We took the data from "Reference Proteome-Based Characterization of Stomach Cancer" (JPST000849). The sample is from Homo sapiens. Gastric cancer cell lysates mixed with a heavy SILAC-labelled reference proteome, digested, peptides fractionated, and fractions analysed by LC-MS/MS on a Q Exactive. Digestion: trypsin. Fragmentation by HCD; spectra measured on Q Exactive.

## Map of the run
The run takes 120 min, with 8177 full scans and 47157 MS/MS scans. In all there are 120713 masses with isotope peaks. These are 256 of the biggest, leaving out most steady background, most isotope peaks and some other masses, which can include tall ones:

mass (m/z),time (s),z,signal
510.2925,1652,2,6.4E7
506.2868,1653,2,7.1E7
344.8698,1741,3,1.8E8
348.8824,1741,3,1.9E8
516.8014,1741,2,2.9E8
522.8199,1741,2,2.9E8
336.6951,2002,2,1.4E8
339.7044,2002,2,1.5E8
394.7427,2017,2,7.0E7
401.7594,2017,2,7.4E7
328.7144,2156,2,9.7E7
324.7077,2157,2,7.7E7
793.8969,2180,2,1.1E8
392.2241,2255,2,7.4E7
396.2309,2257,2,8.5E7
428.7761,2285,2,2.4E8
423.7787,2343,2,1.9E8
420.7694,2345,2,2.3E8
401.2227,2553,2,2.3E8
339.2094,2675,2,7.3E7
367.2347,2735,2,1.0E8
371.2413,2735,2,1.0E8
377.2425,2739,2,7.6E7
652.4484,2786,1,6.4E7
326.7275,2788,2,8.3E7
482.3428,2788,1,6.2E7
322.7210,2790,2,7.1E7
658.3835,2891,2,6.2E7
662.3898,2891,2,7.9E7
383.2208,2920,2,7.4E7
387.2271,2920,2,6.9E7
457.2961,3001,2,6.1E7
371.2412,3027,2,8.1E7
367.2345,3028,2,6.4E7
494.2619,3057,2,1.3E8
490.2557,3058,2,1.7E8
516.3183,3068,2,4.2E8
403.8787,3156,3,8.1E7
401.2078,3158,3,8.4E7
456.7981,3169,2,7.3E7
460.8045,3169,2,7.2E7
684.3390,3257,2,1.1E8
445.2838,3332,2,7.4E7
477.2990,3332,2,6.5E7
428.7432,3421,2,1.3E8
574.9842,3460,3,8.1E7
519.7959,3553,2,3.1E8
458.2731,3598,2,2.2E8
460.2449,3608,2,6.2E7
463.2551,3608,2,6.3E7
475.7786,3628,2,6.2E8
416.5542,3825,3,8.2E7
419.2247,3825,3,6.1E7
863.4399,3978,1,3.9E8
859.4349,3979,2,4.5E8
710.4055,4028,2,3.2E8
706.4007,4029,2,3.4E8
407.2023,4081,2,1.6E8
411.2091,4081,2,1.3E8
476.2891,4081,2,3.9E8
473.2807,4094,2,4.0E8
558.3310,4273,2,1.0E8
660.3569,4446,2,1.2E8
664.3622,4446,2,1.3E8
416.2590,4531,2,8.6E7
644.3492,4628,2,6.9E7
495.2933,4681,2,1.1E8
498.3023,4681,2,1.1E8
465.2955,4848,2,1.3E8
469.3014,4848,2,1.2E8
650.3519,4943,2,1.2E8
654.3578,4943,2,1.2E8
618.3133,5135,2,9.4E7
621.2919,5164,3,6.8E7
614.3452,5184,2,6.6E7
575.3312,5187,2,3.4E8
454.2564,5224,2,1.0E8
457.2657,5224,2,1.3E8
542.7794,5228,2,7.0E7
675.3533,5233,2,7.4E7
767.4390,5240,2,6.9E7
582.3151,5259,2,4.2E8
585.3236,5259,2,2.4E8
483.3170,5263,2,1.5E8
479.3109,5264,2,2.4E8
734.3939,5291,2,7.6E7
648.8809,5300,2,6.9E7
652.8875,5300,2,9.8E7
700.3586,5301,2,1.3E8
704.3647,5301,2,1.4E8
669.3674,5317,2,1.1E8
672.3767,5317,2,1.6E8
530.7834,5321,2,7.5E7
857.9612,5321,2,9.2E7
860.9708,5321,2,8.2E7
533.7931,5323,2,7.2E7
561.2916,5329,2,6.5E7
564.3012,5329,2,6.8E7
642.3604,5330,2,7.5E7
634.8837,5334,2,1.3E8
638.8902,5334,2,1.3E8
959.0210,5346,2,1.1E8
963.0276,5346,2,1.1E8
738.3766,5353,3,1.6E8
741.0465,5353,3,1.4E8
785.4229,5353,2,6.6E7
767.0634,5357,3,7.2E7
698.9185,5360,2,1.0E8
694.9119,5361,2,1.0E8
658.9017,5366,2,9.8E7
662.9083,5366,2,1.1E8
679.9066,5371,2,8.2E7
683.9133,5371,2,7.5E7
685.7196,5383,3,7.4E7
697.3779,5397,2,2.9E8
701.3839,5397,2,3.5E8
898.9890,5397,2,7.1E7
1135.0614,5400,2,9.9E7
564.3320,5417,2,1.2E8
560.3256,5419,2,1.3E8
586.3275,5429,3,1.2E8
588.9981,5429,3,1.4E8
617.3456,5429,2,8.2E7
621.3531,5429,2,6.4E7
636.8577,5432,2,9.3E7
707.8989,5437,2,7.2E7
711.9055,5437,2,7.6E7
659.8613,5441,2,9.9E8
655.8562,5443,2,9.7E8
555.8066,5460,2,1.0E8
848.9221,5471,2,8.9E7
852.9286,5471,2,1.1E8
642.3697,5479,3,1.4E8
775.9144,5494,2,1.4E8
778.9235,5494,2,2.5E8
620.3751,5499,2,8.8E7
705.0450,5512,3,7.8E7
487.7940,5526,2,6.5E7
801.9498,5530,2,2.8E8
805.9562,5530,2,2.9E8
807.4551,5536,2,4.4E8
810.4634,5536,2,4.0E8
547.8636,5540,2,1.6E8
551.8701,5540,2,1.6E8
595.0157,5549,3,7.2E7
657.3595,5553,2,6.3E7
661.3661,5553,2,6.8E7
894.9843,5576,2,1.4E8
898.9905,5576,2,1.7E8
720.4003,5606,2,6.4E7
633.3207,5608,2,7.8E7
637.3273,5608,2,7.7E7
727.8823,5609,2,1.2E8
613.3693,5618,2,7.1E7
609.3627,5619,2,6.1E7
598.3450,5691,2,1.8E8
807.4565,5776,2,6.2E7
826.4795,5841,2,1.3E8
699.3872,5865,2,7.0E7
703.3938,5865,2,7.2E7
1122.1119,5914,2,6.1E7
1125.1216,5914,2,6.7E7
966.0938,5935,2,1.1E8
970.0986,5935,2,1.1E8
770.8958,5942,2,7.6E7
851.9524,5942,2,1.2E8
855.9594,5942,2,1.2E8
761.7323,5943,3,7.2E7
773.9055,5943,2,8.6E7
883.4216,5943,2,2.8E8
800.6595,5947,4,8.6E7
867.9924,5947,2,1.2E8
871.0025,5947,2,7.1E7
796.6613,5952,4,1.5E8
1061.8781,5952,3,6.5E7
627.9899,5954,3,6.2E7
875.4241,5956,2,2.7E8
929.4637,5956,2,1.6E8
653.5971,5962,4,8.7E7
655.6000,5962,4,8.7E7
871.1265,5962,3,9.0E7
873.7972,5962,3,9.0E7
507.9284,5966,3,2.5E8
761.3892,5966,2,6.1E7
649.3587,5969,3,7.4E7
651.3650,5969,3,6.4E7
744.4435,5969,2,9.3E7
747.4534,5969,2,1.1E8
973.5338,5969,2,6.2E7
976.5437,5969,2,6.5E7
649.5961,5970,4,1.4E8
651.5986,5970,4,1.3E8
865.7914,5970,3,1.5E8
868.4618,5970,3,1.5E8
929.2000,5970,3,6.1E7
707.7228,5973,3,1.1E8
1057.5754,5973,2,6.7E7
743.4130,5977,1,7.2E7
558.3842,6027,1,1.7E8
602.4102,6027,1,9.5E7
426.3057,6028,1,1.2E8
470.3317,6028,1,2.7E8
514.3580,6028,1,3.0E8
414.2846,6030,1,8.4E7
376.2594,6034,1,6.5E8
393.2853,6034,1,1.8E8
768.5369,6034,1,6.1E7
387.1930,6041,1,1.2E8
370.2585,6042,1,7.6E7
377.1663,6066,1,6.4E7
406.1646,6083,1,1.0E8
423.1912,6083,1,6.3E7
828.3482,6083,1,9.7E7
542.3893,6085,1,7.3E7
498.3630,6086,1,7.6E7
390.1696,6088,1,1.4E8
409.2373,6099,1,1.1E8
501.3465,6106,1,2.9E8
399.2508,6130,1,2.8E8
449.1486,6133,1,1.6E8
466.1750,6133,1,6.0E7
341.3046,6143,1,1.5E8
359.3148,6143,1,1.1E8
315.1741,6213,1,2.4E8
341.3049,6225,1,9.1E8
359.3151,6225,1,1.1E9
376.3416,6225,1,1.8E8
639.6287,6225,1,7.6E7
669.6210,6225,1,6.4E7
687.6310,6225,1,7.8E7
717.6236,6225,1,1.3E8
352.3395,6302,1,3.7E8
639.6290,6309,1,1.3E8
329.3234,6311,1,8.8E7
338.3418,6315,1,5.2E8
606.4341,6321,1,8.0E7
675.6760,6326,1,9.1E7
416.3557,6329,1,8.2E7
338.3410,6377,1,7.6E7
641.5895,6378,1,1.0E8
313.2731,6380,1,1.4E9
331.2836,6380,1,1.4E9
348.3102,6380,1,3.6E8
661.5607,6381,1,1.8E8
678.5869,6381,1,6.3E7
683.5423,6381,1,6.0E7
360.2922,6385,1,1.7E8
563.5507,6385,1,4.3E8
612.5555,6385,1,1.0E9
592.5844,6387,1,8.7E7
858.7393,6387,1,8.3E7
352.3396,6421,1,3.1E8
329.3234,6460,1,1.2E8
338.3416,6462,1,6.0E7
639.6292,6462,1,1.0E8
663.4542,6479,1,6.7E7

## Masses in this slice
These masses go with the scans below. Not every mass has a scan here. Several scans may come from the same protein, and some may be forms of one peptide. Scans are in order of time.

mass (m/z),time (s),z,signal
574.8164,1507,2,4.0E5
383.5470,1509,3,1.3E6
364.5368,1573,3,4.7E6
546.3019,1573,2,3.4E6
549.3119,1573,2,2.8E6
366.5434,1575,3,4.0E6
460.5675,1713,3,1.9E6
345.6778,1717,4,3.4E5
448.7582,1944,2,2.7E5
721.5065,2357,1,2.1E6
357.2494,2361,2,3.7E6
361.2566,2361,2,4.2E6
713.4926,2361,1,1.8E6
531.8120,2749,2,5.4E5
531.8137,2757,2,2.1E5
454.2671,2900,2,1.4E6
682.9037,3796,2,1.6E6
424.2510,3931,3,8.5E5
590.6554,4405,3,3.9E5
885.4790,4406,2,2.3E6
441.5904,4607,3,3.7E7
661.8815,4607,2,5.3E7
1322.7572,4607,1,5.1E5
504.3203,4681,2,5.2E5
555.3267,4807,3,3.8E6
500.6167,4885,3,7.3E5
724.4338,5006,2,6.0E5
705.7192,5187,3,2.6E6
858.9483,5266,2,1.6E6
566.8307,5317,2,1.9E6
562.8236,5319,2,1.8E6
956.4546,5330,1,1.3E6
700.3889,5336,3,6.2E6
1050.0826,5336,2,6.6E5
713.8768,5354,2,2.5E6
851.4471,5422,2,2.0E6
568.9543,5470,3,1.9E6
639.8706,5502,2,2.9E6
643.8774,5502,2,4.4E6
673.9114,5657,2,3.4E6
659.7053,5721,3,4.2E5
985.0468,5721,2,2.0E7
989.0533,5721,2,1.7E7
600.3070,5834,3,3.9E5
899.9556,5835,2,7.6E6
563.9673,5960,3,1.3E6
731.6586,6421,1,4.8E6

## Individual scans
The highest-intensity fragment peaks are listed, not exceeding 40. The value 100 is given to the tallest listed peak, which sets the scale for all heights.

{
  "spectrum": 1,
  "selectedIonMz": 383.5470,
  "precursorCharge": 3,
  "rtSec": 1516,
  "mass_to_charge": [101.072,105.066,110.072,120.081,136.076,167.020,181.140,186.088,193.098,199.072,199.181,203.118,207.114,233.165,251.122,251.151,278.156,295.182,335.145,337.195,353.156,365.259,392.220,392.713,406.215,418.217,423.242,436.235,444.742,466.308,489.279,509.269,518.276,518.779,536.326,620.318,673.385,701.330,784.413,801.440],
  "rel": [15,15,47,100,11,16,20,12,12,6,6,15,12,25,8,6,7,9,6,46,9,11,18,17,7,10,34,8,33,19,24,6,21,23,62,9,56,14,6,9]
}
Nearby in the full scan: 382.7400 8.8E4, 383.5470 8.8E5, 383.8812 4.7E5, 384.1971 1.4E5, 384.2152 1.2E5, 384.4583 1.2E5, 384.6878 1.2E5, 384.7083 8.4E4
Ranked matches:
#1 IFSQHLQNR[+6.0201]	very high
Explained peaks: 181.140: y1, 295.182: y2, 423.242: y3, 536.326: y4, 673.385: y5, 337.195: y5++, 801.440: y6, 444.742: y7++, 518.276: y8++, 278.156: y2-NH3, 406.215: y3-NH3, 784.413: y6-NH3, 392.713: y6-NH3++, 509.269: y8-H2O++, 233.165: a2, 251.151: int. HL, 335.145: int. SQH-H2O, 353.156: int. SQH, 101.072: Imm-Q, 110.072: Imm-H, 120.081: Imm-F, 518.779: y8++ iso1

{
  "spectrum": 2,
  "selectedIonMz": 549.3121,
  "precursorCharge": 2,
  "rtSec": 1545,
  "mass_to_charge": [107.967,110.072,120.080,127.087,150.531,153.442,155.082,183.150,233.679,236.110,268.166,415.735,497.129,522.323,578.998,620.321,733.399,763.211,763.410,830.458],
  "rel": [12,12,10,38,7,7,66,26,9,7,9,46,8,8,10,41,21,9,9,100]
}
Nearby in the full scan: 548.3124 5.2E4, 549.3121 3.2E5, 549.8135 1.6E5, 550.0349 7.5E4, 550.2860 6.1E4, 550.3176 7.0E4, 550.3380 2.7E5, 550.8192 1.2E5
Ranked matches:
#1 GPLPLSSQHR[+6.0201]	high
Explained peaks: 620.321: y5, 733.399: y6, 830.458: y7, 415.735: y7++, 155.082: b2, 268.166: b3, 127.087: a2, 110.072: Imm-H

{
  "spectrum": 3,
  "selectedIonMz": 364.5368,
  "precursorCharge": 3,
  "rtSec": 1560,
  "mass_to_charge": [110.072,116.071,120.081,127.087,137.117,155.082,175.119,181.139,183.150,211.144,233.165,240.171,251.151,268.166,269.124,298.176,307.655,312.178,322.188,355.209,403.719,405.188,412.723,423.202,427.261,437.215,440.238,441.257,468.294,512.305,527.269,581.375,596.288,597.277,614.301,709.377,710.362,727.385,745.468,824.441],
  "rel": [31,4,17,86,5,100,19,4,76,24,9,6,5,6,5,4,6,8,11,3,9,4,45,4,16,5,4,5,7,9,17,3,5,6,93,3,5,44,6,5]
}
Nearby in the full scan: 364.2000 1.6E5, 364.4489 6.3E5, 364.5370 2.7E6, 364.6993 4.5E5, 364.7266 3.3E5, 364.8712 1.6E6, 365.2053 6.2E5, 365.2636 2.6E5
Against scan 2, the neutral mass is about 6.02 Da lighter. Recurring here: that scan's b2 and b3. Moved by the same mass, divided by the ion's charge: that scan's y5 to 614.301, y6 to 727.385, y7 to 824.441, y7++ to 412.723.
Ranked matches:
#1 GPLPLSSQHR	very high
Explained peaks: 175.119: y1, 312.178: y2, 440.238: y3, 527.269: y4, 614.301: y5, 307.655: y5++, 727.385: y6, 824.441: y7, 412.723: y7++, 155.082: b2, 268.166: b3, 596.288: y5-H2O, 597.277: y5-NH3, 709.377: y6-H2O, 710.362: y6-NH3, 403.719: y7-H2O++, 127.087: a2, 240.171: a3, 183.150: int. PL-CO, 211.144: int. PL, 298.176: int. PLS, 110.072: Imm-H

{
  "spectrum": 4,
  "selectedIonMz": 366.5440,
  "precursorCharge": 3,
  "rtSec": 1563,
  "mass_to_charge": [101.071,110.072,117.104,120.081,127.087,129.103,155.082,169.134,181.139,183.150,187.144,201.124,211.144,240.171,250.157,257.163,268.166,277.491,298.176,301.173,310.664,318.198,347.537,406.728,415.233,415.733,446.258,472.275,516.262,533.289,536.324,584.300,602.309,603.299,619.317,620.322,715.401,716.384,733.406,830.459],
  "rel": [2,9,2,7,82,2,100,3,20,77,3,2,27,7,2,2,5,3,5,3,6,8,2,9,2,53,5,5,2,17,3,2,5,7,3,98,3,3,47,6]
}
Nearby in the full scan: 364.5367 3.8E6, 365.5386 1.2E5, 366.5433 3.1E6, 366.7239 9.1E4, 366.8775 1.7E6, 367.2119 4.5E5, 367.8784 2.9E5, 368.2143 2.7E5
Same neutral mass as scan 2, at another charge and at about the same time. The peaks in common include scan 2's b2, b3, y5, y6, y7 and y7++.
Ranked matches:
#1 GPLPLSSQHR[+6.0201]	very high
Explained peaks: 181.139: y1, 318.198: y2, 446.258: y3, 533.289: y4, 620.322: y5, 310.664: y5++, 733.406: y6, 830.459: y7, 415.733: y7++, 277.491: y7+++, 472.275: y8++, 347.537: y9+++, 155.082: b2, 268.166: b3, 301.173: y2-NH3, 516.262: y4-NH3, 602.309: y5-H2O, 603.299: y5-NH3, 715.401: y6-H2O, 716.384: y6-NH3, 406.728: y7-H2O++, 250.157: b3-H2O, 127.087: a2, 240.171: a3, 183.150: int. PL-CO, 201.124: int. LS, 211.144: int. PL, 298.176: int. PLS, 101.071: Imm-Q, 110.072: Imm-H

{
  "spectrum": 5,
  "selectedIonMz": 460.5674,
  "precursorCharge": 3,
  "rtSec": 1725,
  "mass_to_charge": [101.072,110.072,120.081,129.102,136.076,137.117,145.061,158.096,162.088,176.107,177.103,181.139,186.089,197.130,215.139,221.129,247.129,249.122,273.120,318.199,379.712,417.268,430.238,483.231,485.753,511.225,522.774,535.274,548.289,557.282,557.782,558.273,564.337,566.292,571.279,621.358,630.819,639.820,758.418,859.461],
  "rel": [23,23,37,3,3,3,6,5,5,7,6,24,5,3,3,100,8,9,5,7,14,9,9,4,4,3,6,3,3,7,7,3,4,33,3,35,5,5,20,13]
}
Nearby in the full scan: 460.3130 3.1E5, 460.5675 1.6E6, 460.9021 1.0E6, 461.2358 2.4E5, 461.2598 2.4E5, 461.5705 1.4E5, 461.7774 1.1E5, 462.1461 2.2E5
Ranked matches:
#1 TFSGQTHGFVHR[+6.0201]	very high
Explained peaks: 181.139: y1, 318.199: y2, 417.268: y3, 564.337: y4, 621.358: y5, 758.418: y6, 379.712: y6++, 859.461: y7, 430.238: y7++, 522.774: y9++, 566.292: y10++, 249.122: b2, 485.753: y8-NH3++, 557.282: y10-H2O++, 557.782: y10-NH3++, 630.819: y11-H2O++, 221.129: a2, 145.061: int. SG, 186.089: int. GQ, 273.120: int. SGQ, 101.072: Imm-Q, 110.072: Imm-H, 120.081: Imm-F

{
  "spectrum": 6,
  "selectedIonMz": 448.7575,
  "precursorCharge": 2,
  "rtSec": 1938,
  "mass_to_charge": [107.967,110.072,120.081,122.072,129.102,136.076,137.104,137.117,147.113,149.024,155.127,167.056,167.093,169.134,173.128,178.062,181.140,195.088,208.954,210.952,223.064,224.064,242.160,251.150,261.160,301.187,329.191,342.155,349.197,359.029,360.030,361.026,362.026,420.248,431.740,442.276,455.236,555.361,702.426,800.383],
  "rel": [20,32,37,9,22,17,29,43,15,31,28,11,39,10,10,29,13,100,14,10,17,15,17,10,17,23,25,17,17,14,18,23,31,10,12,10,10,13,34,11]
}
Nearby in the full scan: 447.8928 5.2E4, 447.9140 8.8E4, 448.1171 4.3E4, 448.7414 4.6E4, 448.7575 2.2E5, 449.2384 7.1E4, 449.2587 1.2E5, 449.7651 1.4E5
Ranked matches:
#1 GHFLLSSK[+8.0142]	very high
Explained peaks: 155.127: y1, 242.160: y2, 329.191: y3, 442.276: y4, 555.361: y5, 702.426: y6, 420.248: y7++, 195.088: b2, 342.155: b3, 455.236: b4, 137.117: y1-H2O, 167.093: a2, 261.160: int. FL, 110.072: Imm-H, 120.081: Imm-F

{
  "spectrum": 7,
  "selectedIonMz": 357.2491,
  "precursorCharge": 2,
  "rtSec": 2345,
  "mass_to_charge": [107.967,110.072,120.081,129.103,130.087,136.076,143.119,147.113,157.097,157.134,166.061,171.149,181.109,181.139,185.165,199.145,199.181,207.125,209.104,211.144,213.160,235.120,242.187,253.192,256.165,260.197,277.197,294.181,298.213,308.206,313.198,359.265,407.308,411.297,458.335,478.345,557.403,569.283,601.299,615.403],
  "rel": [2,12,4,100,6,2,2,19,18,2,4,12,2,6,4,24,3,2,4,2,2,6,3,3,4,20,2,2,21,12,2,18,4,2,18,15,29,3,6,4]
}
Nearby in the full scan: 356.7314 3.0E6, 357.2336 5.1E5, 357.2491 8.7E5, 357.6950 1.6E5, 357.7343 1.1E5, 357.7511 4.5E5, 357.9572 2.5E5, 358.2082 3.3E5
Ranked matches:
#1 GVVVVIK	very high
Explained peaks: 147.113: y1, 260.197: y2, 359.265: y3, 458.335: y4, 557.403: y5, 157.097: b2, 256.165: b3, 130.087: y1-NH3, 242.187: y2-H2O, 129.103: a2, 171.149: int. VV-CO, 185.165: int. VI-CO, 199.145: int. VV, 213.160: int. VI, 298.213: int. VVV, 411.297: int. VVVI

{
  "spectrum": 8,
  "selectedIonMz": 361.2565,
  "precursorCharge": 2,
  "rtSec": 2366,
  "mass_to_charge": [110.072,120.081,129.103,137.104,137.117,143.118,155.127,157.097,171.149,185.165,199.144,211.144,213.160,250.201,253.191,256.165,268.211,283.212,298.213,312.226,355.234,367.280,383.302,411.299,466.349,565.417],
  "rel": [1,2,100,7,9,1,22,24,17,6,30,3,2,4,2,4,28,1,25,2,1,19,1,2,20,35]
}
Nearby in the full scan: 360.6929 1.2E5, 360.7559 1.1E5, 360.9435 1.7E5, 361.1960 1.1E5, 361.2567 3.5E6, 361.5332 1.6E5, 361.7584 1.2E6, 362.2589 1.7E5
Relative to scan 7, the neutral mass is about 8.01 Da heavier. Shared peaks include scan 7's b2 and b3. Moved by the same mass: that scan's y1 to 155.127, y2 to 268.211, y3 to 367.280, y4 to 466.349, y5 to 565.417.
Ranked matches:
#1 GVVVVIK[+8.0142]	very high
Explained peaks: 155.127: y1, 268.211: y2, 367.280: y3, 466.349: y4, 565.417: y5, 283.212: y5++, 157.097: b2, 256.165: b3, 355.234: b4, 137.117: y1-H2O, 250.201: y2-H2O, 129.103: a2, 171.149: int. VV-CO, 185.165: int. VI-CO, 199.144: int. VV, 213.160: int. VI, 298.213: int. VVV, 312.226: int. VVI, 411.299: int. VVVI

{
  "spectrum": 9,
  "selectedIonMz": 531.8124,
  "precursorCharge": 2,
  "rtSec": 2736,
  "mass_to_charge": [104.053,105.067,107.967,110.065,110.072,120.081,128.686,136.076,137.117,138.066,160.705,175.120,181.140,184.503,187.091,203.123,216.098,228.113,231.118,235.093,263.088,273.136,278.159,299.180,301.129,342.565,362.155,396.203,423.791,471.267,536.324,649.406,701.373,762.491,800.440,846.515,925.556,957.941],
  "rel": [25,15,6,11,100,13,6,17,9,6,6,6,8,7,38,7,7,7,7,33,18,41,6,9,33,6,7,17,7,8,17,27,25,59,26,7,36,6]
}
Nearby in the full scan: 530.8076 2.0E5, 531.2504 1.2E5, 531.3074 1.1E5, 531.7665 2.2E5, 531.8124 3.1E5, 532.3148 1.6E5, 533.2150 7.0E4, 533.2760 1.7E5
Ranked matches:
#1 HYLLAAVNR[+6.0201]	very high
Explained peaks: 181.140: y1, 536.324: y5, 649.406: y6, 762.491: y7, 925.556: y8, 301.129: b2, 396.203: b3-H2O, 273.136: a2, 110.072: Imm-H, 136.076: Imm-Y

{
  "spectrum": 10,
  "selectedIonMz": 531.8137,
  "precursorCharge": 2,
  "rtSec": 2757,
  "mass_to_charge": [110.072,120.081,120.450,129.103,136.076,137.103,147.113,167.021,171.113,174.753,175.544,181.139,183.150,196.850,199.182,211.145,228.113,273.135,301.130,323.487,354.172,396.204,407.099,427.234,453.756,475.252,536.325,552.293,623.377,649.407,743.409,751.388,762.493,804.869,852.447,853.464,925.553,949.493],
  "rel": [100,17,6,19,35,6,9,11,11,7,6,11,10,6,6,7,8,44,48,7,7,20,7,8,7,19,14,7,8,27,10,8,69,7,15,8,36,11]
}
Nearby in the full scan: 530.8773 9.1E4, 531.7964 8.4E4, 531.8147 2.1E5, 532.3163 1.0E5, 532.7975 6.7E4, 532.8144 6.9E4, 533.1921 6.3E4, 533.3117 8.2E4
The same precursor as scan 9 and at about the same time. Shared peaks include scan 9's b2, y1, y5, y6, y7 and y8.
Ranked matches:
#1 HYLLAAVNR[+6.0201]	very high
Explained peaks: 181.139: y1, 536.325: y5, 649.407: y6, 762.493: y7, 925.553: y8, 301.130: b2, 396.204: b3-H2O, 273.135: a2, 171.113: int. AV, 110.072: Imm-H, 136.076: Imm-Y

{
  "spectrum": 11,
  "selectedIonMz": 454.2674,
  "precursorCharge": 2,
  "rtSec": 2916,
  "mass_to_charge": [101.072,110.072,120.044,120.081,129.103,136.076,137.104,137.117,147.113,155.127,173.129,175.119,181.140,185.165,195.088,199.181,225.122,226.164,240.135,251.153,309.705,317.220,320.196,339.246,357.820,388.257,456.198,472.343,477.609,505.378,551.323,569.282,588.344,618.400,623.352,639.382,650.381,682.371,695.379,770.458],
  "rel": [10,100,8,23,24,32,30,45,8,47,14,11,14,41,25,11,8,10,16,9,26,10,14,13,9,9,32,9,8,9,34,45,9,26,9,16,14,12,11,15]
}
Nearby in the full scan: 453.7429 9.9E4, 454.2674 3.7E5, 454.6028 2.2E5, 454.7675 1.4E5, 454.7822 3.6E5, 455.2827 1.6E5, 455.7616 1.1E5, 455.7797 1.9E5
Ranked matches:
#1 HGFNLLAK[+8.0142]	very high
Explained peaks: 155.127: y1, 226.164: y2, 339.246: y3, 770.458: y7, 195.088: b2, 456.198: b4, 569.282: b5, 682.371: b6, 137.117: y1-H2O, 110.072: Imm-H, 120.081: Imm-F

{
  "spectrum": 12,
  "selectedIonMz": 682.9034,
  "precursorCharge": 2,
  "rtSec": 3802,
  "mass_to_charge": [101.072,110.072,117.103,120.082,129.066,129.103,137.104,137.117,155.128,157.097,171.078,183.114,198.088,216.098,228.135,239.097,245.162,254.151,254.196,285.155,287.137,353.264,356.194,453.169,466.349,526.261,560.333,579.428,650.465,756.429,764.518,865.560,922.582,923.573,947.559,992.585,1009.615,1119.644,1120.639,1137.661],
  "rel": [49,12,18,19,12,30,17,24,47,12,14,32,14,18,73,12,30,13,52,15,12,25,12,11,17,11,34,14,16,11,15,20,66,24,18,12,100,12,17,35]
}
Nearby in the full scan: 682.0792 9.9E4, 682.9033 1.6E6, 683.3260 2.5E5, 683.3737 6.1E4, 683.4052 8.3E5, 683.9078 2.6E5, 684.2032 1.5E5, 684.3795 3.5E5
Ranked matches:
#1 AGVQSGTNALLVVK[+8.0142]	very high
Explained peaks: 155.128: y1, 254.196: y2, 353.264: y3, 466.349: y4, 579.428: y5, 650.465: y6, 764.518: y7, 865.560: y8, 922.582: y9, 1009.615: y10, 1137.661: y11, 129.066: b2, 228.135: b3, 356.194: b4, 137.117: y1-H2O, 992.585: y10-NH3, 1120.639: y11-NH3, 560.333: y11-H2O++, 101.072: a2, 129.103: int. GV-CO, 157.097: int. GV, 198.088: int. QS-H2O, 216.098: int. QS, 285.155: int. GVQ, 287.137: int. TNA

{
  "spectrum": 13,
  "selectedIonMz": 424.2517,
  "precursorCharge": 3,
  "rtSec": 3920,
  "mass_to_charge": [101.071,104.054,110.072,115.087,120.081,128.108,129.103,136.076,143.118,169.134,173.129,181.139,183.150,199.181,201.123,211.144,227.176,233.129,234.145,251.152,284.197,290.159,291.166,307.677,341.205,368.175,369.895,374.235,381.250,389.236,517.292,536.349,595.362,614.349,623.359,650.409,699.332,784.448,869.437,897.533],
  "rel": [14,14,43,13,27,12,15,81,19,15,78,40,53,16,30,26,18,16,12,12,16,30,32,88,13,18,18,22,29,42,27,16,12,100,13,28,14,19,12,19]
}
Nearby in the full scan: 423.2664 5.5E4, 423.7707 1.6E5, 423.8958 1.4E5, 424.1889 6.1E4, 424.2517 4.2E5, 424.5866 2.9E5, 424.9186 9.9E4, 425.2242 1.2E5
Ranked matches:
#1 YPILGIPQAHR[+6.0201]	very high
Explained peaks: 181.139: y1, 389.236: y3, 517.292: y4, 614.349: y5, 307.677: y5++, 784.448: y7, 897.533: y8, 369.895: y10+++, 233.129: a2, 183.150: int. PI-CO, 199.181: int. IL-CO, 211.144: int. PI, 227.176: int. IL, 284.197: int. ILG, 381.250: int. PILG, 101.071: Imm-Q, 110.072: Imm-H, 136.076: Imm-Y

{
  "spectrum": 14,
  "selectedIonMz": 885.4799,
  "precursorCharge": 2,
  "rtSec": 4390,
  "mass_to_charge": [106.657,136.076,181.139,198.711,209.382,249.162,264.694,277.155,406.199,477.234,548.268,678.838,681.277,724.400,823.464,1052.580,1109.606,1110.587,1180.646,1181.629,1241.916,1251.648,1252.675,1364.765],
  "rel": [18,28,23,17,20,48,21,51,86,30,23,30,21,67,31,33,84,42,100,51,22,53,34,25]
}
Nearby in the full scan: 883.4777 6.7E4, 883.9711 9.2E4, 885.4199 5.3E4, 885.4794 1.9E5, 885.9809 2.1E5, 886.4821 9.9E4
Ranked matches:
#1 IYELAAGGTAVGTGLNTR[+6.0201]	high
Explained peaks: 181.139: y1, 724.400: y7, 823.464: y8, 1052.580: y11, 1109.606: y12, 1180.646: y13, 1364.765: y15, 277.155: b2, 406.199: b3, 249.162: a2, 477.234: int. YELA, 136.076: Imm-Y

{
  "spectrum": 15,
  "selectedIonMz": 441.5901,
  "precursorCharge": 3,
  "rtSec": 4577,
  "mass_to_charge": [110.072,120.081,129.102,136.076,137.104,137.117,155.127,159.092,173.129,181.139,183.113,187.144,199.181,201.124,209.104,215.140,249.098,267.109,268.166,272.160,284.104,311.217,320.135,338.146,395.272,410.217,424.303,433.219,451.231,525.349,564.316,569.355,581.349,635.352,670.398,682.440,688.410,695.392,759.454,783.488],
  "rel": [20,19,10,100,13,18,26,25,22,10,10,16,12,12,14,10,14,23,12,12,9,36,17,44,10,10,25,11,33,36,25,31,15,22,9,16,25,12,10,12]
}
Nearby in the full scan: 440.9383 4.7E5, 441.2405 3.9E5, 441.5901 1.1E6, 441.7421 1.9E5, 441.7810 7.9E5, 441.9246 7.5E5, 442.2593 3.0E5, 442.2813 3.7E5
Ranked matches:
#1 EHALLAYTLGVK[+8.0142]	very high
Explained peaks: 155.127: y1, 311.217: y3, 424.303: y4, 525.349: y5, 688.410: y6, 759.454: y7, 267.109: b2, 338.146: b3, 451.231: b4, 564.316: b5, 635.352: b6, 137.117: y1-H2O, 670.398: y6-H2O, 249.098: b2-H2O, 320.135: b3-H2O, 433.219: b4-H2O, 187.144: int. TL-CO, 209.104: int. HA, 215.140: int. TL, 272.160: int. TLG, 110.072: Imm-H, 136.076: Imm-Y

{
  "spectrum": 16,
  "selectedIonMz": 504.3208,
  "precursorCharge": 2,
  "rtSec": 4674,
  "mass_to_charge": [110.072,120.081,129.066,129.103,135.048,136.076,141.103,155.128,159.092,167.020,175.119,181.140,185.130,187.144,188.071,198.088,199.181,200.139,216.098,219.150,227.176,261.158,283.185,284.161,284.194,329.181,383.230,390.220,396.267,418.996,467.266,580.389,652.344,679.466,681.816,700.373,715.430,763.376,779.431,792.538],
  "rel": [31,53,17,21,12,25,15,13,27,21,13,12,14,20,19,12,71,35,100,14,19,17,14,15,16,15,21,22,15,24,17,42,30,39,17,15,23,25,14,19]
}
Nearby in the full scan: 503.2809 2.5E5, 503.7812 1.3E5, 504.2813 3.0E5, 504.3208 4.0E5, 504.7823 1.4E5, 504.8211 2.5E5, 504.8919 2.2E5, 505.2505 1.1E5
Ranked matches:
#1 TNIVALLQK[+8.0142]	very high
Explained peaks: 155.128: y1, 283.185: y2, 396.267: y3, 580.389: y5, 679.466: y6, 792.538: y7, 216.098: b2, 329.181: b3, 198.088: b2-H2O

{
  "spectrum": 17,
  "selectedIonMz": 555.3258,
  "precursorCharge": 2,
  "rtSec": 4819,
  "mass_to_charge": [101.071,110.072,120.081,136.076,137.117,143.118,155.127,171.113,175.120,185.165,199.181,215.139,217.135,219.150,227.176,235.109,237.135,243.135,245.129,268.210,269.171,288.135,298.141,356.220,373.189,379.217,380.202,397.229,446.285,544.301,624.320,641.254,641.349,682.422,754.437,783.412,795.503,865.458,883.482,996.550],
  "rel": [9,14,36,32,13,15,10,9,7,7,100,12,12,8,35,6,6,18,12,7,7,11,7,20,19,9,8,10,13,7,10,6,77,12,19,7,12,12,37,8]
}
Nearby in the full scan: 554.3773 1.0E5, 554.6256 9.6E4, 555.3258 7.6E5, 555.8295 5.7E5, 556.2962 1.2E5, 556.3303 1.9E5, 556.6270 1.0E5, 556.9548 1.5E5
Ranked matches:
#1 IIELPFQNK[+8.0142]	very high
Explained peaks: 155.127: y1, 269.171: y2, 397.229: y3, 544.301: y4, 641.349: y5, 754.437: y6, 883.482: y7, 996.550: y8, 227.176: b2, 356.220: b3, 137.117: y1-H2O, 379.217: y3-H2O, 380.202: y3-NH3, 624.320: y5-NH3, 865.458: y7-H2O, 199.181: a2, 215.139: int. IE-CO, 217.135: int. PF-CO, 243.135: int. IE, 245.129: int. PF, 373.189: int. PFQ, 101.071: Imm-Q, 120.081: Imm-F

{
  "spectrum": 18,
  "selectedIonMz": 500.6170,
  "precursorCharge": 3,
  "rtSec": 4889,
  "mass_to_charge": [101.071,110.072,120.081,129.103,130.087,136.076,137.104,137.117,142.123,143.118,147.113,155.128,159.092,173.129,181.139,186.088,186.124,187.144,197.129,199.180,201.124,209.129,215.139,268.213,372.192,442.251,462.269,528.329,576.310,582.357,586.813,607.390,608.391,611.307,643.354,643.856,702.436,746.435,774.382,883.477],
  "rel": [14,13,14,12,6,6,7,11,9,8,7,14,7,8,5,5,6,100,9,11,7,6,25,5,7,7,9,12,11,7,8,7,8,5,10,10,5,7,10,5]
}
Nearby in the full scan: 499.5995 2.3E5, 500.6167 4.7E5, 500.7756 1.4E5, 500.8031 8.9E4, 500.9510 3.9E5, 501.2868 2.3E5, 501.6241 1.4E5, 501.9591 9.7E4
Ranked matches:
#1 TILTTSHAFPYIK[+8.0142]	very high
Explained peaks: 155.128: y1, 268.213: y2, 528.329: y4, 746.435: y6, 442.251: y7++, 586.813: y10++, 643.354: y11++, 215.139: b2, 137.117: y1-H2O, 197.129: b2-H2O, 187.144: a2, 110.072: Imm-H, 120.081: Imm-F, 136.076: Imm-Y, 643.856: y11++ iso1

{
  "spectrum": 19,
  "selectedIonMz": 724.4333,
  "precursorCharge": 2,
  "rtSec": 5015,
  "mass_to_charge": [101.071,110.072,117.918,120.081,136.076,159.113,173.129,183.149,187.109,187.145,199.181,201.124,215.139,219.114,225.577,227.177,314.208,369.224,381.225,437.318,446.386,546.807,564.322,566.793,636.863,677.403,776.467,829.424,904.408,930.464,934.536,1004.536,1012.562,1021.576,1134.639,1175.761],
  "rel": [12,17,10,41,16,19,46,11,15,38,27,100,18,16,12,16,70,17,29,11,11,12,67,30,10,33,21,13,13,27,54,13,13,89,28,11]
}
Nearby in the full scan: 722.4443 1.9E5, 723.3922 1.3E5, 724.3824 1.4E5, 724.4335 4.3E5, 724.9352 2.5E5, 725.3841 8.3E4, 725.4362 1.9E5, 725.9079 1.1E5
Ranked matches:
#1 SIILSGTVLPSAQR[+6.0201]	low
#2 SILLSGTVLPSAQR[+6.0201]	low
Leucine and isoleucine cannot be told apart here.
Explained peaks under the best match: 564.322: y5, 677.403: y6, 776.467: y7, 934.536: y9, 1021.576: y10, 1134.639: y11, 201.124: b2, 314.208: b3, 1004.536: y10-NH3, 173.129: a2, 199.181: int. II-CO, 227.177: int. II, 101.071: Imm-Q

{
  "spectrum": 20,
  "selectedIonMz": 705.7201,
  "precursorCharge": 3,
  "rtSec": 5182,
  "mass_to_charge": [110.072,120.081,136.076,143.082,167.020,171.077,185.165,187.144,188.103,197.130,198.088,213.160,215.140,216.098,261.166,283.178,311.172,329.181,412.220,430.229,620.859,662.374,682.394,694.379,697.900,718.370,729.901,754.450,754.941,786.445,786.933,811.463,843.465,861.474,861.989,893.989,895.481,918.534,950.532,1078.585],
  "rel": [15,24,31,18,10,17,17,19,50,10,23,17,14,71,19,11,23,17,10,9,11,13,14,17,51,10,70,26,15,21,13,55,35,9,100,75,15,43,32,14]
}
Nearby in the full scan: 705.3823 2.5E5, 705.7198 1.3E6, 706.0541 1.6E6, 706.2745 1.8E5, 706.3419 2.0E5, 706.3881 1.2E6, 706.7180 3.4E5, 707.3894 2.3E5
Ranked matches:
#1 NTLTNIAM[+15.9949]R[+6.0201]PGLEGYALPR[+6.0201]	very high
Explained peaks: 682.394: y6, 1078.585: y10, 620.859: y11++, 694.379: y12++, 729.901: y13++, 786.445: y14++, 843.465: y15++, 893.989: y16++, 950.532: y17++, 216.098: b2, 329.181: b3, 430.229: b4, 261.166: y2-NH3, 697.900: y13-CH4SO++, 811.463: y15-CH4SO++, 861.989: y16-CH4SO++, 918.534: y17-CH4SO++, 198.088: b2-H2O, 311.172: b3-H2O, 412.220: b4-H2O, 188.103: a2, 187.144: int. TL-CO, 197.130: int. TL-H2O, 215.140: int. TL, 136.076: Imm-Y

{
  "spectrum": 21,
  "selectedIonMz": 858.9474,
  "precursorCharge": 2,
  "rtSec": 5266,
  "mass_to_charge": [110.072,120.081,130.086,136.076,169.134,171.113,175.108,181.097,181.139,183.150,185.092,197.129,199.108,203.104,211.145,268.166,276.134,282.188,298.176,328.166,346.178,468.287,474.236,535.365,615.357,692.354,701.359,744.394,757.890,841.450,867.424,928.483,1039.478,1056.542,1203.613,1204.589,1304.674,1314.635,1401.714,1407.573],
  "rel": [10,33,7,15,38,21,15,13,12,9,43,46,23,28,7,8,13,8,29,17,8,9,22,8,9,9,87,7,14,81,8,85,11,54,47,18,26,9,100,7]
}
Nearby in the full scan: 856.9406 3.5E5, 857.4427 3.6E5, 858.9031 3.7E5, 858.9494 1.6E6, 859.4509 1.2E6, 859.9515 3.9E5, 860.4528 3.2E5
Ranked matches:
#1 TTLPTFQSPEFSVTR[+6.0201]	very high
Explained peaks: 181.139: y1, 282.188: y2, 468.287: y4, 615.357: y5, 744.394: y6, 841.450: y7, 928.483: y8, 1056.542: y9, 1203.613: y10, 1304.674: y11, 1401.714: y12, 701.359: y12++, 203.104: b2, 692.354: y12-H2O++, 185.092: b2-H2O, 298.176: b3-H2O, 175.108: a2, 171.113: int. PT-CO, 181.097: int. PT-H2O, 183.150: int. LP-CO, 199.108: int. PT, 211.145: int. LP, 276.134: int. FQ, 328.166: int. PTF-H2O, 346.178: int. PTF, 474.236: int. PTFQ, 120.081: Imm-F

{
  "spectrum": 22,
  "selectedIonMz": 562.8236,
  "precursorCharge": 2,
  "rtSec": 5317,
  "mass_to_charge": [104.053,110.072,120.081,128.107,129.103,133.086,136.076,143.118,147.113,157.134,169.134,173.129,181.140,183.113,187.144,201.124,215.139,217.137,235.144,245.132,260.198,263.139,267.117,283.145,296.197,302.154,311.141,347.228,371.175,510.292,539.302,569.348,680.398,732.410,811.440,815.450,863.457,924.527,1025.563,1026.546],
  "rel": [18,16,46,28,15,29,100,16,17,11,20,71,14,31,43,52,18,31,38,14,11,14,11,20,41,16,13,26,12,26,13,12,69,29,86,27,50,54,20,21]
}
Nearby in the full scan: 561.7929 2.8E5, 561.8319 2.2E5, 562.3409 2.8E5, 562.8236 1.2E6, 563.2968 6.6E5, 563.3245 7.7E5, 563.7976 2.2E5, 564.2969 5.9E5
Ranked matches:
#1 VTIMGIYSIK	very high
Explained peaks: 147.113: y1, 260.198: y2, 347.228: y3, 510.292: y4, 680.398: y6, 811.440: y7, 924.527: y8, 1025.563: y9, 201.124: b2, 129.103: y1-H2O, 183.113: b2-H2O, 296.197: b3-H2O, 173.129: a2, 187.144: int. TI-CO, 215.139: int. TI, 217.137: int. IM-CO, 245.132: int. IM, 302.154: int. IMG, 104.053: Imm-M, 136.076: Imm-Y

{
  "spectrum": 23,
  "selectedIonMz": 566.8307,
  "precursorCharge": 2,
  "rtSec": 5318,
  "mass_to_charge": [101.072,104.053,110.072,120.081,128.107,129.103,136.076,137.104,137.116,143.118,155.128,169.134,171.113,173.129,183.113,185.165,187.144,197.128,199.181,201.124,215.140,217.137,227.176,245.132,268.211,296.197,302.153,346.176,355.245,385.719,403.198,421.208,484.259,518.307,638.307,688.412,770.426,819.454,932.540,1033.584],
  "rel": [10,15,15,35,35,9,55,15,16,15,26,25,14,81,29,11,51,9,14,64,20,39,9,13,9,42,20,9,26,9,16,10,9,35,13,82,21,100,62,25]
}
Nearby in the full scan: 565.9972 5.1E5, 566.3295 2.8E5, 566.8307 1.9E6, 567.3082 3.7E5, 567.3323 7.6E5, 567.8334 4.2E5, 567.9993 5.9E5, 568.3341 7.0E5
Relative to scan 22, this peptide measures about 8.01 Da heavier. Shared peaks include scan 22's b2. Shifted by that mass: scan 22's y1 to 155.128, y2 to 268.211, y3 to 355.245, y4 to 518.307, y6 to 688.412.
Ranked matches:
#1 VTIMGIYSIK[+8.0142]	very high
Explained peaks: 155.128: y1, 268.211: y2, 355.245: y3, 518.307: y4, 688.412: y6, 819.454: y7, 932.540: y8, 1033.584: y9, 201.124: b2, 137.116: y1-H2O, 183.113: b2-H2O, 296.197: b3-H2O, 484.259: b5-H2O, 173.129: a2, 143.118: int. GI-CO, 171.113: int. GI, 187.144: int. TI-CO, 197.128: int. TI-H2O, 215.140: int. TI, 217.137: int. IM-CO, 245.132: int. IM, 302.153: int. IMG, 421.208: int. GIYS, 104.053: Imm-M, 136.076: Imm-Y

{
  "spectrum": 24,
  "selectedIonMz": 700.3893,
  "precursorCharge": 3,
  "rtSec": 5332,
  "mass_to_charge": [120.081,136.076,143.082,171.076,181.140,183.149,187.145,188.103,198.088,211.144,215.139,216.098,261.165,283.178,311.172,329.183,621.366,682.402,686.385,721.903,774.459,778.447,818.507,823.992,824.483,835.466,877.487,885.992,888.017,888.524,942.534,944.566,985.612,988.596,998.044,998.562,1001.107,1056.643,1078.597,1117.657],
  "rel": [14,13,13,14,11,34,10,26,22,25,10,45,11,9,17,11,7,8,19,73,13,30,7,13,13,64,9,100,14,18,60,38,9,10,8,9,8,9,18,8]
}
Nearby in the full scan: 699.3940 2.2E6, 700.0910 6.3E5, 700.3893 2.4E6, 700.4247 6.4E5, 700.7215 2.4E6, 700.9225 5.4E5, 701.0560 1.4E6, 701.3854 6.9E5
Compared with scan 20, this peptide measures about 15.99 Da lighter. Recurring here: scan 20's b2, b3, y6 and y10. Shifted by that mass, divided by the ion's charge: that scan's y12++ to 686.385, y13++ to 721.903, y14++ to 778.447, y15++ to 835.466, y16++ to 885.992.
Ranked matches:
#1 NTLTNIAMR[+6.0201]PGLEGYALPR[+6.0201]	very high
Explained peaks: 181.140: y1, 682.402: y6, 1078.597: y10, 686.385: y12++, 721.903: y13++, 778.447: y14++, 835.466: y15++, 885.992: y16++, 942.534: y17++, 216.098: b2, 329.183: b3, 261.165: y2-NH3, 877.487: y16-NH3++, 198.088: b2-H2O, 311.172: b3-H2O, 188.103: a2, 183.149: int. LP-CO, 187.145: int. TL-CO, 211.144: int. LP, 215.139: int. TL, 136.076: Imm-Y

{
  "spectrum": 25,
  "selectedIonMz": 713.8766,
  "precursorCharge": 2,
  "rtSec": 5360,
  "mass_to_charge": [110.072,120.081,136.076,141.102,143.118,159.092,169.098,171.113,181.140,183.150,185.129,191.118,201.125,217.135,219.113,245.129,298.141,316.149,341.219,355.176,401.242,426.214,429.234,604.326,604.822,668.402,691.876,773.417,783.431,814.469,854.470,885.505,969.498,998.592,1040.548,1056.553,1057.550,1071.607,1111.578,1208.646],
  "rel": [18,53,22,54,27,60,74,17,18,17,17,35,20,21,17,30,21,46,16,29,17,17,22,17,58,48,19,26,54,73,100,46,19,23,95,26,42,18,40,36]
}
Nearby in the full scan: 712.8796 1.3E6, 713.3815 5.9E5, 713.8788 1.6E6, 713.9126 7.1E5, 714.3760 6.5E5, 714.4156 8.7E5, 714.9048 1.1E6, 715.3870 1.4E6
Ranked matches:
#1 AFPAWADTSVLSR[+6.0201]	very high
Explained peaks: 181.140: y1, 668.402: y6, 783.431: y7, 854.470: y8, 1040.548: y9, 1111.578: y10, 1208.646: y11, 604.822: y11++, 219.113: b2, 191.118: a2, 141.102: int. PA-CO, 169.098: int. PA, 201.125: int. LS, 217.135: int. FP-CO, 245.129: int. FP, 355.176: int. PAW, 401.242: int. TSVL, 426.214: int. PAWA, 120.081: Imm-F, 159.092: Imm-W

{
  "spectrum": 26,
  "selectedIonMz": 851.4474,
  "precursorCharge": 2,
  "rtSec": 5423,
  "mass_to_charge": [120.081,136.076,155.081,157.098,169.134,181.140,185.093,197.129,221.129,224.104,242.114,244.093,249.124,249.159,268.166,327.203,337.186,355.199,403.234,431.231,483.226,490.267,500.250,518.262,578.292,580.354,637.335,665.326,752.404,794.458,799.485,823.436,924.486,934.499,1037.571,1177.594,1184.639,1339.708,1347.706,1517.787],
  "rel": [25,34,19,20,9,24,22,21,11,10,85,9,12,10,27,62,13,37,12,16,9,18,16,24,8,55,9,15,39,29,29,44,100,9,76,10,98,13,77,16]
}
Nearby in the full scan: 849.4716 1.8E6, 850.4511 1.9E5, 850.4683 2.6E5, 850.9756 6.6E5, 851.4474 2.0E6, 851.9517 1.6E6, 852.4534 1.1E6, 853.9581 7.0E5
Ranked matches:
#1 SPGLYFLTAGDQGTLR[+6.0201]	very high
Explained peaks: 181.140: y1, 580.354: y5, 752.404: y7, 823.436: y8, 924.486: y9, 1037.571: y10, 1184.639: y11, 1347.706: y12, 185.093: b2, 242.114: b3, 355.199: b4, 518.262: b5, 665.326: b6, 224.104: b3-H2O, 337.186: b4-H2O, 500.250: b5-H2O, 157.098: a2, 327.203: a4, 490.267: a5, 637.335: a6, 155.081: int. PG, 244.093: int. DQ, 268.166: int. PGL, 431.231: int. PGLY, 120.081: Imm-F, 136.076: Imm-Y

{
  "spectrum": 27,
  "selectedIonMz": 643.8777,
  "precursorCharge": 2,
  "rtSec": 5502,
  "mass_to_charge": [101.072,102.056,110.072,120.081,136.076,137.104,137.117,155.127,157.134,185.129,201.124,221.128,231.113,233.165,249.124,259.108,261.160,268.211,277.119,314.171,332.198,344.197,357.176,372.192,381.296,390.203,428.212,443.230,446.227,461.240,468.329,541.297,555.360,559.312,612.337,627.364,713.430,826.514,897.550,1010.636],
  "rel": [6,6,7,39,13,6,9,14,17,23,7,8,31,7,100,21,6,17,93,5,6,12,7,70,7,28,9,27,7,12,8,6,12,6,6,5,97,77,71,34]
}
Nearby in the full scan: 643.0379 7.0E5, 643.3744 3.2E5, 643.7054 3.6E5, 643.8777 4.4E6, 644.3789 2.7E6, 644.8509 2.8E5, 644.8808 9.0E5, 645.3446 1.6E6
Ranked matches:
#1 EFLALASSSLLK[+8.0142]	very high
Explained peaks: 155.127: y1, 268.211: y2, 381.296: y3, 468.329: y4, 555.360: y5, 713.430: y7, 826.514: y8, 897.550: y9, 1010.636: y10, 277.119: b2, 390.203: b3, 461.240: b4, 137.117: y1-H2O, 259.108: b2-H2O, 372.192: b3-H2O, 443.230: b4-H2O, 102.056: a1, 249.124: a2, 157.134: int. LA-CO, 185.129: int. LA, 201.124: int. SL, 233.165: int. FL-CO, 261.160: int. FL, 332.198: int. FLA, 120.081: Imm-F

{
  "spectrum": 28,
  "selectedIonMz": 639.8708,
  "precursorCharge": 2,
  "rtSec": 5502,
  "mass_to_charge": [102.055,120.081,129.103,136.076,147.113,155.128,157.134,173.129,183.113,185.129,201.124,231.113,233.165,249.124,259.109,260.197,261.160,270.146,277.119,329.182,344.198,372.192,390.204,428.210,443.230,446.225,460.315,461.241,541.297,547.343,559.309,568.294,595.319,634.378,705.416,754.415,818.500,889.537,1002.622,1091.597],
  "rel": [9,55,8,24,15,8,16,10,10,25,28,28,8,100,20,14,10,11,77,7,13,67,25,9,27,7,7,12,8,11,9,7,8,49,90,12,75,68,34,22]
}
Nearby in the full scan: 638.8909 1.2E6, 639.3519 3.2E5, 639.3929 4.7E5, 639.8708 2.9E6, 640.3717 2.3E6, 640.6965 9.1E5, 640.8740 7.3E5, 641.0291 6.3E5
Compared with scan 27, the neutral mass is about 8.01 Da lighter. Shared peaks include that scan's b2, b3 and b4. Shifted by that mass: that scan's y1 to 147.113, y2 to 260.197, y4 to 460.315, y5 to 547.343, y7 to 705.416.
Ranked matches:
#1 EFLALASSSLLK	very high
Explained peaks: 147.113: y1, 260.197: y2, 460.315: y4, 547.343: y5, 634.378: y6, 705.416: y7, 818.500: y8, 889.537: y9, 1002.622: y10, 277.119: b2, 390.204: b3, 461.241: b4, 129.103: y1-H2O, 259.109: b2-H2O, 372.192: b3-H2O, 443.230: b4-H2O, 102.055: a1, 249.124: a2, 157.134: int. LA-CO, 173.129: int. SL-CO, 183.113: int. SL-H2O, 185.129: int. LA, 201.124: int. SL, 233.165: int. FL-CO, 261.160: int. FL, 120.081: Imm-F

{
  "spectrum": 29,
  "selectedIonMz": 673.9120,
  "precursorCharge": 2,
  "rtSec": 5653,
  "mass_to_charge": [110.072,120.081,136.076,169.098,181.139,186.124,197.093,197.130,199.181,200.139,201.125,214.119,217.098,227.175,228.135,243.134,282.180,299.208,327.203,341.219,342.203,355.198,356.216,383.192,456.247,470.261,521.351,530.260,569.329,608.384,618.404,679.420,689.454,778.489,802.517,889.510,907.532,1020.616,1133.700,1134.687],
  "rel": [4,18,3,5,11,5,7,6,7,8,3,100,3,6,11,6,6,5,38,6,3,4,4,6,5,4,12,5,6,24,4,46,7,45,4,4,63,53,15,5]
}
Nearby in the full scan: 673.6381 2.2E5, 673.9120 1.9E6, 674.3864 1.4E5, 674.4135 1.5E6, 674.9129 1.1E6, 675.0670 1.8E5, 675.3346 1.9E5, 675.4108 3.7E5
Ranked matches:
#1 VNILEVASGAVLR[+6.0201]	very high
Explained peaks: 181.139: y1, 521.351: y5, 608.384: y6, 679.420: y7, 778.489: y8, 907.532: y9, 1020.616: y10, 1133.700: y11, 214.119: b2, 327.203: b3, 569.329: b5, 197.093: b2-NH3, 186.124: a2, 299.208: a3, 199.181: int. IL-CO, 200.139: int. NI-CO, 227.175: int. IL, 228.135: int. NI, 243.134: int. LE, 341.219: int. NIL, 342.203: int. LEV, 356.216: int. ILE, 470.261: int. NILE

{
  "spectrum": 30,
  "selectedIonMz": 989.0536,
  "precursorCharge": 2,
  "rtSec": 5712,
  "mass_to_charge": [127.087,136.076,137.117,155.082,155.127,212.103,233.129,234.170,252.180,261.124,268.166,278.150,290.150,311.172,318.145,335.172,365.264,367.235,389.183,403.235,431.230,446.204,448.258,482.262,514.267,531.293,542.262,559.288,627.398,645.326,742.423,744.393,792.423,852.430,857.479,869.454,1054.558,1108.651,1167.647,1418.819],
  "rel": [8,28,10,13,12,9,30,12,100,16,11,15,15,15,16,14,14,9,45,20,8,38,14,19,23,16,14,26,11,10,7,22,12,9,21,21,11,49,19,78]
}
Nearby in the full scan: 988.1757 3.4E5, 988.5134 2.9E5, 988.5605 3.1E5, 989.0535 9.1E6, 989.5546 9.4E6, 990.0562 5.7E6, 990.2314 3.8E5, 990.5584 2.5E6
Ranked matches:
#1 IGPYQPNVPVGIDYVIPK[+8.0142]	very high
Explained peaks: 155.127: y1, 252.180: y2, 365.264: y3, 627.398: y5, 742.423: y6, 1108.651: y10, 1418.819: y13, 268.166: b3, 431.230: b4, 559.288: b5, 869.454: b8, 137.117: y1-H2O, 234.170: y2-H2O, 542.262: b5-NH3, 852.430: b8-NH3, 403.235: a4, 531.293: a5, 127.087: int. GP-CO, 155.082: int. GP, 212.103: int. PN, 233.129: int. PY-CO, 261.124: int. PY, 311.172: int. PNV, 318.145: int. GPY, 367.235: int. PVGI, 389.183: int. PYQ, 446.204: int. GPYQ, 482.262: int. PVGID, 645.326: int. PVGIDY, 136.076: Imm-Y

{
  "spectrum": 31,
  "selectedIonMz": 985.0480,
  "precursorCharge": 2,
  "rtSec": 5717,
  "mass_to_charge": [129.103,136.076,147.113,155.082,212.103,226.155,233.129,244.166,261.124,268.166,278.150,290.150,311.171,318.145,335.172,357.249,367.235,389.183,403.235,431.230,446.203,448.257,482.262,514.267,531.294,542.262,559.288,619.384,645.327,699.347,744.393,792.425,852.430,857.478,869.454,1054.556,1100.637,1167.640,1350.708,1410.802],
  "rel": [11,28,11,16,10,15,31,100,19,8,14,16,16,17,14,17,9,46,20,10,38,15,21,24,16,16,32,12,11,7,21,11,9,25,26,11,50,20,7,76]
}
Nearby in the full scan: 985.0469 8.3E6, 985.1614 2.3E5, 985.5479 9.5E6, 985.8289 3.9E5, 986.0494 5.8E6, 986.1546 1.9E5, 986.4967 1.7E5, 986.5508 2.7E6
Relative to scan 30, the neutral mass is about 8.01 Da lighter. The peaks in common include scan 30's b3, b4, b5 and b8. Shifted by that mass: scan 30's y1 to 147.113, y2 to 244.166, y3 to 357.249, y5 to 619.384, y10 to 1100.637.
Ranked matches:
#1 IGPYQPNVPVGIDYVIPK	high
Explained peaks: 147.113: y1, 244.166: y2, 357.249: y3, 619.384: y5, 1100.637: y10, 1410.802: y13, 268.166: b3, 431.230: b4, 559.288: b5, 869.454: b8, 1350.708: b13, 129.103: y1-H2O, 226.155: y2-H2O, 542.262: b5-NH3, 852.430: b8-NH3, 403.235: a4, 531.294: a5, 155.082: int. GP, 212.103: int. PN, 233.129: int. PY-CO, 261.124: int. PY, 311.171: int. PNV, 318.145: int. GPY, 367.235: int. PVGI, 389.183: int. PYQ, 446.203: int. GPYQ, 482.262: int. PVGID, 645.327: int. PVGIDY, 699.347: int. PYQPNV, 136.076: Imm-Y

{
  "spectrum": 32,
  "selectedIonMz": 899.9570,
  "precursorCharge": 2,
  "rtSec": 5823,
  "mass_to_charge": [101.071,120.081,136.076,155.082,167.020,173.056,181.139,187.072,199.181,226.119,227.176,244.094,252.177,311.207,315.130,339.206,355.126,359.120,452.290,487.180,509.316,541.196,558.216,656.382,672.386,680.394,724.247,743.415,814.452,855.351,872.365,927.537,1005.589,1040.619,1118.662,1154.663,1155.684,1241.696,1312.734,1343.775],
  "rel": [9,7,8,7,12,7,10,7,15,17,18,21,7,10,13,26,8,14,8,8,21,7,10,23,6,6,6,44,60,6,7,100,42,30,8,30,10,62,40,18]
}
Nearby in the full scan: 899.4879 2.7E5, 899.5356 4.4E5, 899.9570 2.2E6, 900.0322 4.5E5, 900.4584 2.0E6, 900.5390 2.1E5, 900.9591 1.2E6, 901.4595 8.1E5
Ranked matches:
#1 GDADQASNILASFGLSAR[+6.0201]	very high
Explained peaks: 181.139: y1, 252.177: y2, 339.206: y3, 452.290: y4, 509.316: y5, 656.382: y6, 743.415: y7, 814.452: y8, 927.537: y9, 1040.619: y10, 1154.663: y11, 1241.696: y12, 1312.734: y13, 173.056: b2, 244.094: b3, 359.120: b4, 487.180: b5, 558.216: b6, 855.351: b9-NH3, 187.072: int. DA, 199.181: int. IL-CO, 227.176: int. IL, 315.130: int. ADQ, 101.071: Imm-Q, 120.081: Imm-F

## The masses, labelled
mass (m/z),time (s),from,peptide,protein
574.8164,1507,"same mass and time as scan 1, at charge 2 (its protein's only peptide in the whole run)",IFSQHLQNR[+6.0201],PITRM1 (rests on one peptide)
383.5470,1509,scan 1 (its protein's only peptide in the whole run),IFSQHLQNR[+6.0201],PITRM1 (rests on one peptide)
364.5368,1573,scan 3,GPLPLSSQHR,MATR3
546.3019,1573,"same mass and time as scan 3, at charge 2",GPLPLSSQHR,MATR3
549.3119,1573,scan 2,GPLPLSSQHR[+6.0201],MATR3
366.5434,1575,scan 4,GPLPLSSQHR[+6.0201],MATR3
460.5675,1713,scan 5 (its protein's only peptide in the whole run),TFSGQTHGFVHR[+6.0201],CMBL (rests on one peptide)
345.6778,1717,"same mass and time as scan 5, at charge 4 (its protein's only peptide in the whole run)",TFSGQTHGFVHR[+6.0201],CMBL (rests on one peptide)
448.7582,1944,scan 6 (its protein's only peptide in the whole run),GHFLLSSK[+8.0142],TRIM21 (rests on one peptide)
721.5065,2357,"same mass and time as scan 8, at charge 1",GVVVVIK[+8.0142],RPL28
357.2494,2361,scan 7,GVVVVIK,RPL28
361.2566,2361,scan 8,GVVVVIK[+8.0142],RPL28
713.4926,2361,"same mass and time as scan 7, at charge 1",GVVVVIK,RPL28
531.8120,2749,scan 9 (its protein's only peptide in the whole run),HYLLAAVNR[+6.0201],TTC9C (rests on one peptide)
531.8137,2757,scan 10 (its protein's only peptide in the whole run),HYLLAAVNR[+6.0201],TTC9C (rests on one peptide)
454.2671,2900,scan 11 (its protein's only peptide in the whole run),HGFNLLAK[+8.0142],EPS8 (rests on one peptide)
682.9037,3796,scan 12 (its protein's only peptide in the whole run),AGVQSGTNALLVVK[+8.0142],PAF1 (rests on one peptide)
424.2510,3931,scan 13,YPILGIPQAHR[+6.0201],MISP
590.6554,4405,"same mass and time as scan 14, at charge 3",IYELAAGGTAVGTGLNTR[+6.0201],FH
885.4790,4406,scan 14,IYELAAGGTAVGTGLNTR[+6.0201],FH
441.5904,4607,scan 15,EHALLAYTLGVK[+8.0142],EEF1A1 (or a close relative)
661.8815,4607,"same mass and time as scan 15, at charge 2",EHALLAYTLGVK[+8.0142],EEF1A1 (or a close relative)
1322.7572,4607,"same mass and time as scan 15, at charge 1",EHALLAYTLGVK[+8.0142],EEF1A1 (or a close relative)
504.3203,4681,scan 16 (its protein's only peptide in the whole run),TNIVALLQK[+8.0142],MORC2 (rests on one peptide)
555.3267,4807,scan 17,IIELPFQNK[+8.0142],SERPINB5
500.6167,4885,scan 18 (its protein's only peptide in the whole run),TILTTSHAFPYIK[+8.0142],DOCK7 (rests on one peptide)
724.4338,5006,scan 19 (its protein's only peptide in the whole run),SIILSGTVLPSAQR[+6.0201] (I or L uncertain),LGALS9B (or a close relative) (rests on one peptide)
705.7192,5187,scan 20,NTLTNIAM[+15.9949]R[+6.0201]PGLEGYALPR[+6.0201],MCM5
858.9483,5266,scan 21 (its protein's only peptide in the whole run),TTLPTFQSPEFSVTR[+6.0201],SNX5 (rests on one peptide)
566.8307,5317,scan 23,VTIMGIYSIK[+8.0142],MCM5
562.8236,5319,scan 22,VTIMGIYSIK,MCM5
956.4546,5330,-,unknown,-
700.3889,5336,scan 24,NTLTNIAMR[+6.0201]PGLEGYALPR[+6.0201],MCM5
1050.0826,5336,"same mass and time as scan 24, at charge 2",NTLTNIAMR[+6.0201]PGLEGYALPR[+6.0201],MCM5
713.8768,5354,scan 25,AFPAWADTSVLSR[+6.0201],ALDH6A1
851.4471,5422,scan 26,SPGLYFLTAGDQGTLR[+6.0201],TBL3
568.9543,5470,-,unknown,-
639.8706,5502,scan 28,EFLALASSSLLK,NCKAP1
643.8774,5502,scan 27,EFLALASSSLLK[+8.0142],NCKAP1
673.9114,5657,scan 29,VNILEVASGAVLR[+6.0201],TBL3
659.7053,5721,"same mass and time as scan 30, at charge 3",IGPYQPNVPVGIDYVIPK[+8.0142],MATR3
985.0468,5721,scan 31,IGPYQPNVPVGIDYVIPK,MATR3
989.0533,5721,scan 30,IGPYQPNVPVGIDYVIPK[+8.0142],MATR3
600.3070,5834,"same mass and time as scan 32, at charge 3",GDADQASNILASFGLSAR[+6.0201],MATR3
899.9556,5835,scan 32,GDADQASNILASFGLSAR[+6.0201],MATR3
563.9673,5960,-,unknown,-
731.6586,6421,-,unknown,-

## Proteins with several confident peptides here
- Scans 2, 3, 4, 30, 31 and 32: 3 peptides of Matrin-3 (MATR3, P43243). These scans cover residues 93-120 and 781-798 of its 847 residues.
- Scans 20, 22, 23 and 24: 2 peptides of DNA replication licensing factor MCM5 (MCM5, P33992). These scans cover residues 177-195 and 263-272 of its 734 residues.
- Scans 26 and 29: 2 peptides of Transducin beta-like protein 3 (TBL3, Q12788). These scans cover residues 47-59 and 257-272 of its 808 residues.